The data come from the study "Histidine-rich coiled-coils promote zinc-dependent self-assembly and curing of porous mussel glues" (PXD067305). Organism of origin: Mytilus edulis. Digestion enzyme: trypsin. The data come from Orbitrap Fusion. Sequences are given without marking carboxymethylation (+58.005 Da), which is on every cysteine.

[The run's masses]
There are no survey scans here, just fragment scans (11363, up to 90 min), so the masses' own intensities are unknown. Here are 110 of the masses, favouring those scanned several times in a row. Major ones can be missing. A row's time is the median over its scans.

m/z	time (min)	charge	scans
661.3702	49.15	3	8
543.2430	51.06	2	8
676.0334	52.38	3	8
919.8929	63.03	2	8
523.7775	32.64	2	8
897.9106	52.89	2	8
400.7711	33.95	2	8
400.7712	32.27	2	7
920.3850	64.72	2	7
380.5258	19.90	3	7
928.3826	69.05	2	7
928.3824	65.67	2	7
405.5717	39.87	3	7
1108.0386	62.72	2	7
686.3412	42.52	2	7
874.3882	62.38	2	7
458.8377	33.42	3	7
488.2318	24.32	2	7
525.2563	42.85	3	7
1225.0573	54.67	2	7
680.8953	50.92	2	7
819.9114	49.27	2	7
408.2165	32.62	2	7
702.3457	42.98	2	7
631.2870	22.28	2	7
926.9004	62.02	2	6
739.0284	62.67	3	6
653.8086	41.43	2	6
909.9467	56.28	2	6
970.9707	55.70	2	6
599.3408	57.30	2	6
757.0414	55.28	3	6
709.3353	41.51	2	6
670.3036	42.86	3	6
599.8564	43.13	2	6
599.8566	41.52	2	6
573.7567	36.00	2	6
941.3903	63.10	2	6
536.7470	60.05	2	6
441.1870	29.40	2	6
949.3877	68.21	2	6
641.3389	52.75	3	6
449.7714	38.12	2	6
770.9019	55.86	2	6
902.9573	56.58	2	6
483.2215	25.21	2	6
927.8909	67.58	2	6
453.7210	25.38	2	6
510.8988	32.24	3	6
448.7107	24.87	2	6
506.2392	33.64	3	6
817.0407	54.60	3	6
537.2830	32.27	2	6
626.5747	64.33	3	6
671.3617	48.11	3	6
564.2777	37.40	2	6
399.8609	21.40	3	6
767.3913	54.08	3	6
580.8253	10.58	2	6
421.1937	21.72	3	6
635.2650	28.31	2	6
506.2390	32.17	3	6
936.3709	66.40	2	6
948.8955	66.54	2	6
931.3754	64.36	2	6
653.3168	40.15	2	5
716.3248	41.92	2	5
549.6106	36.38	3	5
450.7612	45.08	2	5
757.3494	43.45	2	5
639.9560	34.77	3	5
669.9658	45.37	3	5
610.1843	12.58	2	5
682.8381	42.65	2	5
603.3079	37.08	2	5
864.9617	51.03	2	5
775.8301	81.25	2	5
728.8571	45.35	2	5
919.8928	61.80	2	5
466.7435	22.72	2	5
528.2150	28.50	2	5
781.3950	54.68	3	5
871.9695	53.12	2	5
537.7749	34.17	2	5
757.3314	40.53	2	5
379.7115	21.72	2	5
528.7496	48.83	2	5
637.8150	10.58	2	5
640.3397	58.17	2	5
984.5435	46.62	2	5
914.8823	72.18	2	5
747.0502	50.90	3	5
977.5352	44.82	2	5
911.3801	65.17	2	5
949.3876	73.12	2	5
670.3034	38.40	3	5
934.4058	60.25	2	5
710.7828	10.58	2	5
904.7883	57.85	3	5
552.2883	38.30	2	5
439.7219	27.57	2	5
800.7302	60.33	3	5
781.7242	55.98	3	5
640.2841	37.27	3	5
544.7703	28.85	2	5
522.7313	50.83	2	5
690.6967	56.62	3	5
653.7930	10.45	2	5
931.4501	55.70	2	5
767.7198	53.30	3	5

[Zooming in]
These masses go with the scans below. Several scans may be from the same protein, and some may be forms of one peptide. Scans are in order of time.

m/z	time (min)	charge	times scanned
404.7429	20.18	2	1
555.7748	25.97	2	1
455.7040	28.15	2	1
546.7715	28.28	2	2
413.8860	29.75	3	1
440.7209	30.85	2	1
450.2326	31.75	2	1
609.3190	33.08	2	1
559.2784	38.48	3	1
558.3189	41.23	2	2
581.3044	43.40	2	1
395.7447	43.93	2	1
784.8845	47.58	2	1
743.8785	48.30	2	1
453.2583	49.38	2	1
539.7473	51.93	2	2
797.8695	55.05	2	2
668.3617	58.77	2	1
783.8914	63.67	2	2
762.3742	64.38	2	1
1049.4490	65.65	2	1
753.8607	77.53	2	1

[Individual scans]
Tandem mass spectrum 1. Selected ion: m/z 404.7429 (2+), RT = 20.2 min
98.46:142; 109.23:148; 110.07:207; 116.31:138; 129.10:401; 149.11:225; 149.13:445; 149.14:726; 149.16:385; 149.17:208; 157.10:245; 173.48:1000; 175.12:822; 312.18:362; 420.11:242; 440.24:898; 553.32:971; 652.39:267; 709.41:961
Proposed sequence: VGVIQHR 0.99
Source protein: 40S ribosomal protein S4 (MEDL_13267, A0A8S3QPG8)
Peak assignments:
110.07 H immonium
129.10 a2
157.10 b2
175.12 y1
312.18 y2
440.24 y3
553.32 y4
652.39 y5
709.41 y6

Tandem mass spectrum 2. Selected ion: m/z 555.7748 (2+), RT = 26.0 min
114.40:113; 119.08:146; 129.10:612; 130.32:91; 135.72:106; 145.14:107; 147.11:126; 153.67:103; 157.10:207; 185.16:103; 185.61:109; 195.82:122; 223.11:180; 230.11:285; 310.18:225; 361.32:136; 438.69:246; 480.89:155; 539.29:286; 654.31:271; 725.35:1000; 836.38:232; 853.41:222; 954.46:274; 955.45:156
Proposed sequence: GVTQADAGTYK 0.99
Source protein: Twitchin (MEDL_6078, A0A8S3Q6B2)
Peak assignments:
129.10 a2
147.11 y1
157.10 b2
230.11 int(TQ)
310.18 y2
539.29 y5
654.31 y6
725.35 y7
836.38 y8-NH3
853.41 y8
954.46 y9

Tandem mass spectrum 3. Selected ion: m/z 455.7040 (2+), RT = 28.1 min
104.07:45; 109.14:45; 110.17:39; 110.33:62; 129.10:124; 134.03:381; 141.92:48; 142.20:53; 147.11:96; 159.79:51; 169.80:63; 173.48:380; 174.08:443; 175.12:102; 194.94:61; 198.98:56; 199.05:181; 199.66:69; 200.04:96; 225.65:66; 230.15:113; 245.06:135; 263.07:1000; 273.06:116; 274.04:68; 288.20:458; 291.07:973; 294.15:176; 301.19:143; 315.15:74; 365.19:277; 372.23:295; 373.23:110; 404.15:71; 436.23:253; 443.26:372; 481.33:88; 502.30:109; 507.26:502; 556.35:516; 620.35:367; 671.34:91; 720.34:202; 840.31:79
Proposed sequence: CELAAAM[Oxidation]K 0.99
Source protein: Lysozyme C (LYZ, P00698, Gallus gallus), a common contaminant
Peak assignments:
129.10 y1-H2O
134.03 a1
147.11 y1
230.15 y2-CH4SO
263.07 a2
273.06 b2-H2O
291.07 b2
294.15 y2
301.19 y3-CH4SO
365.19 y3
372.23 y4-CH4SO
404.15 b3
436.23 y4
443.26 y5-CH4SO
507.26 y5
556.35 y6-CH4SO
620.35 y6

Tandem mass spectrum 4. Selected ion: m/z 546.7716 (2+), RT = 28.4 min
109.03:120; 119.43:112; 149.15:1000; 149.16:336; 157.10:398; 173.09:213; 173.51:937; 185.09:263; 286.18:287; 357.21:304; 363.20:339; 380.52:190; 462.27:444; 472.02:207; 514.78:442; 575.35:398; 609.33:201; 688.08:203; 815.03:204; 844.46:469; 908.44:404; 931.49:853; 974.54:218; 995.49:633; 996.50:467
Proposed sequence: PSGEM[Oxidation]IVSTR 0.99
Source protein: E2.7.3.3 (MEDL_17600, A0A8S3R8F7)
Peak assignments:
157.10 a2
185.09 b2
363.20 y3
462.27 y4
575.35 y5
844.46 y8-CH4SO
931.49 y9-CH4SO
995.49 y9

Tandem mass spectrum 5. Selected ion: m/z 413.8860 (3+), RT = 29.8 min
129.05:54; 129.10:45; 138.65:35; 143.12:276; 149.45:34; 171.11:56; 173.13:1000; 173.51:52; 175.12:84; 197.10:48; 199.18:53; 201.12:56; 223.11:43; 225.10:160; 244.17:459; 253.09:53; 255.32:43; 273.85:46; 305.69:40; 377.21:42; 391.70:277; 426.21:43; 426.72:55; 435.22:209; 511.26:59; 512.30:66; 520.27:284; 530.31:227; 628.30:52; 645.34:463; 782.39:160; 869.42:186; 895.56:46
Proposed sequence: SLGLSHDQNLR 0.99
Source protein: EIF3M (MEDL_783, A0A8S3PUC6)
Peak assignments:
143.12 int(LG-CO)
171.11 int(LG)
173.13 a2
175.12 y1
197.10 int(SH-CO)
201.12 b2
225.10 int(SH)
253.09 int(HD)
391.70 y6^2
426.21 y7-H2O^2
435.22 y7^2
511.26 y9-H2O^2
512.30 y4-H2O
520.27 y9^2
530.31 y4
628.30 y5-NH3
645.34 y5
782.39 y6
869.42 y7

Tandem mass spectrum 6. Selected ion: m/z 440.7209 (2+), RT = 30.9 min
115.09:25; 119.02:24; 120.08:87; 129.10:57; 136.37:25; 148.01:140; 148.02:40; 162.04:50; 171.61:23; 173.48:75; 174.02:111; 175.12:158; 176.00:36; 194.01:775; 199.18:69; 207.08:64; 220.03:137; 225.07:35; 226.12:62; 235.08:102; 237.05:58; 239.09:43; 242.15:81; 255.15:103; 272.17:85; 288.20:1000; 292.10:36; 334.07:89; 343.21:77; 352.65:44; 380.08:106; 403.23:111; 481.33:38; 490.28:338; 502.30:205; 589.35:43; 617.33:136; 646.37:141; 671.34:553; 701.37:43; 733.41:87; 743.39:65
Proposed sequence: M[Oxidation]SGVFAPR 0.99
Source protein: 40S ribosomal protein S4 (MEDL_13267, A0A8S3QPG8)
Peak assignments:
120.08 F immonium
175.12 y1
207.08 a2
235.08 b2
255.15 y2-NH3
272.17 y2
292.10 b3
343.21 y3
490.28 y4
589.35 y5
646.37 y6
733.41 y7

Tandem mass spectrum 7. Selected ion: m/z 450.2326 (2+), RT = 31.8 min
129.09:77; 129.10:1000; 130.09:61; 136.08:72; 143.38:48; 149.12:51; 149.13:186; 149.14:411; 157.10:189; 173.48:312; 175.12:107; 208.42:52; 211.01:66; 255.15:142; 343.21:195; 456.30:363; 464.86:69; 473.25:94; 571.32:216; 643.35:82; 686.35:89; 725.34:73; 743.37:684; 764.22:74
Proposed sequence: GVGDDIAPR 0.99
Source protein: Twitchin (MEDL_6078, A0A8S3Q6B2)
Peak assignments:
129.10 a2
157.10 b2
175.12 y1
255.15 y2-NH3
343.21 y3
456.30 y4
571.32 y5
686.35 y6
725.34 b8
743.37 y7

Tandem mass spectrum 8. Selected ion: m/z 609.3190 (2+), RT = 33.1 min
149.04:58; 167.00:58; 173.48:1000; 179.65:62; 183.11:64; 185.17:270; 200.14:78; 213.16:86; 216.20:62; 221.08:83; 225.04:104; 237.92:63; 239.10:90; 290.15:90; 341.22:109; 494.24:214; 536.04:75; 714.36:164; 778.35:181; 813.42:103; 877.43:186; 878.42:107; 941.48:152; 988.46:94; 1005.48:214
Proposed sequence: IVQVNNM[Oxidation]LDR 0.90
Source protein: Protein FAM81A (MEDL_30367, A0A8S3SC02)
Peak assignments:
185.17 a2
213.16 b2
290.15 y2
341.22 b3
494.24 y8-H2O^2
714.36 y6-CH4SO
778.35 y6
877.43 y7
941.48 y8-CH4SO
988.46 y8-NH3
1005.48 y8

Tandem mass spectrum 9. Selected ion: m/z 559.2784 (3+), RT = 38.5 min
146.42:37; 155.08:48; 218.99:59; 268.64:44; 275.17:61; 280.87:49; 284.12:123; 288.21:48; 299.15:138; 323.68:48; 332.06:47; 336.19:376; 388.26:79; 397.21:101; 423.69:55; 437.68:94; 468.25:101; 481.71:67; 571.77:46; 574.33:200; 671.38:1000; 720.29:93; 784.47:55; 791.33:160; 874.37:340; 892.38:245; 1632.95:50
Proposed sequence: KTEEACATLPGELAGK 0.90
Source protein: E2.7.3.3 (MEDL_17600, A0A8S3R8F7)
Peak assignments:
155.08 int(PG)
275.17 y3
284.12 int(PGE)
336.19 y7^2
388.26 y4
397.21 int(LPGE)
437.68 b8-H2O^2
468.25 int(PGELA)
571.77 b11-NH3^2
574.33 y6
671.38 y7
720.29 b6
784.47 y8
791.33 b7
874.37 b8-H2O
892.38 b8

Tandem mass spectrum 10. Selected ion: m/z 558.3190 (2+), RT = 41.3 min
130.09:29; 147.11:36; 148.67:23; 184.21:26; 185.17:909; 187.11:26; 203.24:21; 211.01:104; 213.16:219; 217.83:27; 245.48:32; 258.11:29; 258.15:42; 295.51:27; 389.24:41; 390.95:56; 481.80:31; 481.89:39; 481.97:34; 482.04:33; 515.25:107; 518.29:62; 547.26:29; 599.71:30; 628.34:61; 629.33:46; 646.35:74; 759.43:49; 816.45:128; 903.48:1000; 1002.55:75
Proposed sequence: LVSGIQELEK 0.99
Source protein: E2.7.3.3 (MEDL_17600, A0A8S3R8F7)
Peak assignments:
130.09 y1-NH3
147.11 y1
185.17 a2
187.11 int(VS)
213.16 b2
258.11 int(QE)
258.15 y2-H2O
389.24 y3
518.29 y4
628.34 y5-H2O
629.33 y5-NH3
646.35 y5
759.43 y6
816.45 y7
903.48 y8
1002.55 y9

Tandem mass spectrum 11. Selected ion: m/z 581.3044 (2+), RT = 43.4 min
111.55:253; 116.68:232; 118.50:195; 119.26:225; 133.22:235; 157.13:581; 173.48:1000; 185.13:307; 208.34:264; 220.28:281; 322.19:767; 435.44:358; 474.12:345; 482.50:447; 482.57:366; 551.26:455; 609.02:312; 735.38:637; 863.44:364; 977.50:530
Proposed sequence: ALNQALNDFR 0.99
Source protein: RIB43A-like with coiled-coils protein 2 (MEDL_66561, A0A8S3VAG2)
Peak assignments:
157.13 a2
185.13 b2
322.19 y2
551.26 y4
735.38 y6
863.44 y7
977.50 y8

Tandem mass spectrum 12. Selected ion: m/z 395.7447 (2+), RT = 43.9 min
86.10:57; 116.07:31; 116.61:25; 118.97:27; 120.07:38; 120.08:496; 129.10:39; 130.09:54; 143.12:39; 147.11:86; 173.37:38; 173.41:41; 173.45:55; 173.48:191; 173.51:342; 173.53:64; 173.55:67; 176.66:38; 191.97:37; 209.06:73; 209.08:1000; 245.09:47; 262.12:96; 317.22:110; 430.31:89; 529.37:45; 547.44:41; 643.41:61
Proposed sequence: FNVIGIK 0.90
Source protein: Small ribosomal subunit protein uS17 (MEDL_13170, A0A8S3QVD1)
Peak assignments:
86.10 L/I immonium
120.08 F immonium
129.10 y1-H2O
130.09 y1-NH3
147.11 y1
245.09 b2-NH3
262.12 b2
317.22 y3
430.31 y4
529.37 y5
643.41 y6

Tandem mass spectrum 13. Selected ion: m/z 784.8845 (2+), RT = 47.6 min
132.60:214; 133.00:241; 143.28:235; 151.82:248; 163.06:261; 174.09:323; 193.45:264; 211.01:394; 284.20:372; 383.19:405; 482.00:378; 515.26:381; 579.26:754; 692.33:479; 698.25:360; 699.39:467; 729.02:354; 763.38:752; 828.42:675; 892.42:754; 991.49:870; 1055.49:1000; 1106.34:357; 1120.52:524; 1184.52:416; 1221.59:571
Proposed sequence: LGLTEYEAIQEM[Oxidation]R 0.99
Source protein: E2.7.3.3 (MEDL_17600, A0A8S3R8F7)
Peak assignments:
284.20 b3
515.26 y4-CH4SO
579.26 y4
692.33 y5
763.38 y6
892.42 y7
991.49 y8-CH4SO
1055.49 y8
1184.52 y9
1221.59 y10-CH4SO

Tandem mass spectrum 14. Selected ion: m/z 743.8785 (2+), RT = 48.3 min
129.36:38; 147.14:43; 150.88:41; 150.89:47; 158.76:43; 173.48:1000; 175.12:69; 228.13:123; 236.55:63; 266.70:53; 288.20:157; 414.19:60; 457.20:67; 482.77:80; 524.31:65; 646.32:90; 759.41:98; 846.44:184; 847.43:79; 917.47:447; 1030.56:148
Proposed sequence: LNNDIASLDDQLR 0.99
Source protein: Protein FAM81A (MEDL_30367, A0A8S3SC02)
Peak assignments:
175.12 y1
228.13 b2
288.20 y2
457.20 b4
646.32 y5
846.44 y7
917.47 y8
1030.56 y9

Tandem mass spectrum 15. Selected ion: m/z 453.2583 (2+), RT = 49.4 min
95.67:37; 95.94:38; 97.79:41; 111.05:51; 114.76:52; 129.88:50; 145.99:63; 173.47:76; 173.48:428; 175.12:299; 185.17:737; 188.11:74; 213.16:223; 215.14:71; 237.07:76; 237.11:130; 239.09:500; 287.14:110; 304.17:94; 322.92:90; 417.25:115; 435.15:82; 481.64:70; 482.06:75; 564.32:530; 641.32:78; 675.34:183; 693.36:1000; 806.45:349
Proposed sequence: VIEFLER 0.99
Source protein: Spliceosome-associated protein CWC27 homolog (MEDL_9491, A0A8S3QE90)
Peak assignments:
175.12 y1
185.17 a2
213.16 b2
287.14 y2-NH3
304.17 y2
417.25 y3
564.32 y4
675.34 y5-H2O
693.36 y5
806.45 y6

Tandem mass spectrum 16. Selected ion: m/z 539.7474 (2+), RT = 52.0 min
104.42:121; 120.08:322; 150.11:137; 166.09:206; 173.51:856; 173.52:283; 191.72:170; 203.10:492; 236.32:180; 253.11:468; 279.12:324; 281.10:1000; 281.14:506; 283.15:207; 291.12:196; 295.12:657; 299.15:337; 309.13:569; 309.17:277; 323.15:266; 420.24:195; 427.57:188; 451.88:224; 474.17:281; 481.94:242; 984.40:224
Proposed sequence: none found

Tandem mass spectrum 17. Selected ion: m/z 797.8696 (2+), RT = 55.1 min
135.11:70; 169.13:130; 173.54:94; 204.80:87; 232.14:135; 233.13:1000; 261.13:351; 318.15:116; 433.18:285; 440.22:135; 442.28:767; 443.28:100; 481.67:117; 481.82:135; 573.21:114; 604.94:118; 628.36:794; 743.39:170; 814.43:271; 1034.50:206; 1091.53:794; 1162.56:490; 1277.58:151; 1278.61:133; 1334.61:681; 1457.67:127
Proposed sequence: M[Oxidation]LGDAGGYADWPIGR 0.99
Source protein: E2.7.3.3 (MEDL_17600, A0A8S3R8F7)
Peak assignments:
232.14 y2
233.13 a2
261.13 b2
318.15 b3
433.18 b4
440.22 b5-CH4SO
442.28 y4
628.36 y5
743.39 y6
814.43 y7
1034.50 y9
1091.53 y10
1162.56 y11
1277.58 y12
1334.61 y13

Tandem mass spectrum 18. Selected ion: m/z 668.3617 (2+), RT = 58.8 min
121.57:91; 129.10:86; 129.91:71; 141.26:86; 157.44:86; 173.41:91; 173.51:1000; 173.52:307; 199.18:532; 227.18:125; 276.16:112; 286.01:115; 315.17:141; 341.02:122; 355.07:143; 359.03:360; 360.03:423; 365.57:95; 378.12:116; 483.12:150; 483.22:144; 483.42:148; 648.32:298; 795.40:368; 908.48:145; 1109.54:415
Proposed sequence: LLSNLFSGLDEK 0.90
Source protein: EIF3M (MEDL_783, A0A8S3PUC6)
Peak assignments:
199.18 a2
227.18 b2
276.16 y2
315.17 int(LSN)
648.32 y6
795.40 y7
908.48 y8
1109.54 y10

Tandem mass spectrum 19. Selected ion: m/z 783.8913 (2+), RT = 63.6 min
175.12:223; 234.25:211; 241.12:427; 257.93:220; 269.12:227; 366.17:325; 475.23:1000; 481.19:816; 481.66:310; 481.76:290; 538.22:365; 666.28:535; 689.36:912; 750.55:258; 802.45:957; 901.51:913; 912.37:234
Proposed sequence: not identified

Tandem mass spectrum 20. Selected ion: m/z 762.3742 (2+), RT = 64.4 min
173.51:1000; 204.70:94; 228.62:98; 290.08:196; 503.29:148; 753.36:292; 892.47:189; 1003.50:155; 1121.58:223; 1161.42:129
Proposed sequence: QCLTQELFDQLK 0.90
Source protein: E2.7.3.3 (MEDL_17600, A0A8S3R8F7)
Peak assignments:
290.08 b2
503.29 y4
753.36 parent-H2O^2
892.47 y7
1003.50 y8-NH3
1121.58 y9

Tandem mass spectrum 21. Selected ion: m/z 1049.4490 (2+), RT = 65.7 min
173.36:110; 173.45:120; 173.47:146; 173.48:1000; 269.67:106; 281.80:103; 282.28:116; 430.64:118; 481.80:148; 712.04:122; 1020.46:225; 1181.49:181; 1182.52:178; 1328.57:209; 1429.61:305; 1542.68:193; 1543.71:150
Proposed sequence: DGYGYLTFCPTNLGTTCR 0.90
Source protein: E2.7.3.3 (MEDL_17600, A0A8S3R8F7)
Peak assignments:
1020.46 y9
1181.49 y10
1328.57 y11
1429.61 y12
1542.68 y13

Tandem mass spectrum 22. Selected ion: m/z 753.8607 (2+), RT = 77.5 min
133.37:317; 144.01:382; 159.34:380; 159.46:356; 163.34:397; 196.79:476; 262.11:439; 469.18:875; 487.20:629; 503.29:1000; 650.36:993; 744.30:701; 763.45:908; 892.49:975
Proposed sequence: [Gln->pyro-Glu]-QCLTQELFDQLK 0.90
Source protein: E2.7.3.3 (MEDL_17600, A0A8S3R8F7)
Peak assignments:
469.18 b4-H2O
487.20 b4
503.29 y4
650.36 y5
744.30 b6
763.45 y6
892.49 y7

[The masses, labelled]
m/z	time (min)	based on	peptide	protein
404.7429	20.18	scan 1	VGVIQHR	40S ribosomal protein S4 (A0A8S3QPG8)
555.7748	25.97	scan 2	GVTQADAGTYK	Twitchin (A0A8S3Q6B2)
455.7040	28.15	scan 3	CELAAAM[Oxidation]K	LYZ of Gallus gallus, a contaminant
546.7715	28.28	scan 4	PSGEM[Oxidation]IVSTR	E2.7.3.3 (A0A8S3R8F7)
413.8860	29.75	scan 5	SLGLSHDQNLR	EIF3M (A0A8S3PUC6)
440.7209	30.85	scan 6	M[Oxidation]SGVFAPR	40S ribosomal protein S4 (A0A8S3QPG8)
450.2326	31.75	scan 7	GVGDDIAPR	Twitchin (A0A8S3Q6B2)
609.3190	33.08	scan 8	IVQVNNM[Oxidation]LDR	Protein FAM81A (A0A8S3SC02)
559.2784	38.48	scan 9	KTEEACATLPGELAGK	E2.7.3.3 (A0A8S3R8F7)
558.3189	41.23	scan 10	LVSGIQELEK	E2.7.3.3 (A0A8S3R8F7)
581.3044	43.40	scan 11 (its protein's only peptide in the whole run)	ALNQALNDFR	RIB43A-like with coiled-coils protein 2 (A0A8S3VAG2) (rests on one peptide)
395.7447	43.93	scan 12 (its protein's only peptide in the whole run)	FNVIGIK	Small ribosomal subunit protein uS17 (A0A8S3QVD1) (rests on one peptide)
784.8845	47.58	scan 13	LGLTEYEAIQEM[Oxidation]R	E2.7.3.3 (A0A8S3R8F7)
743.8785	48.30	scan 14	LNNDIASLDDQLR	Protein FAM81A (A0A8S3SC02)
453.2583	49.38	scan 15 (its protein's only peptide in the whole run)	VIEFLER	Spliceosome-associated protein CWC27 homolog (A0A8S3QE90) (rests on one peptide)
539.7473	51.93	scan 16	unknown	-
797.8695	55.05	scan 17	M[Oxidation]LGDAGGYADWPIGR	E2.7.3.3 (A0A8S3R8F7)
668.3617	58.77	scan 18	LLSNLFSGLDEK	EIF3M (A0A8S3PUC6)
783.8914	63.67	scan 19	unknown	-
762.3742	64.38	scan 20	QCLTQELFDQLK	E2.7.3.3 (A0A8S3R8F7)
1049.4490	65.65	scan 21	DGYGYLTFCPTNLGTTCR	E2.7.3.3 (A0A8S3R8F7)
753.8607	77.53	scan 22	[Gln->pyro-Glu]-QCLTQELFDQLK	E2.7.3.3 (A0A8S3R8F7)

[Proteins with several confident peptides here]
- Scans 1 and 6: 2 peptides of 40S ribosomal protein S4 (MEDL_13267, A0A8S3QPG8). These scans cover residues 24-31 and 193-199 of its 260 residues.
- Scans 2 and 7: 2 peptides of Twitchin (MEDL_6078, A0A8S3Q6B2). These scans cover residues 2-10 and 75-85 of its 1132 residues.
- Scans 4, 9, 10, 13, 17, 20, 21 and 22: 7 peptides of E2.7.3.3 (MEDL_17600, A0A8S3R8F7). These scans cover residues 26-37, 112-121, 148-163, 191-205, 243-252, 260-277 and 327-339 of its 352 residues.
- Scans 5 and 18: 2 peptides of EIF3M (MEDL_783, A0A8S3PUC6). These scans cover residues 50-61 and 210-220 of its 327 residues.
- Scans 8 and 14: 2 peptides of Protein FAM81A (MEDL_30367, A0A8S3SC02). These scans cover residues 126-138 and 215-224 of its 392 residues.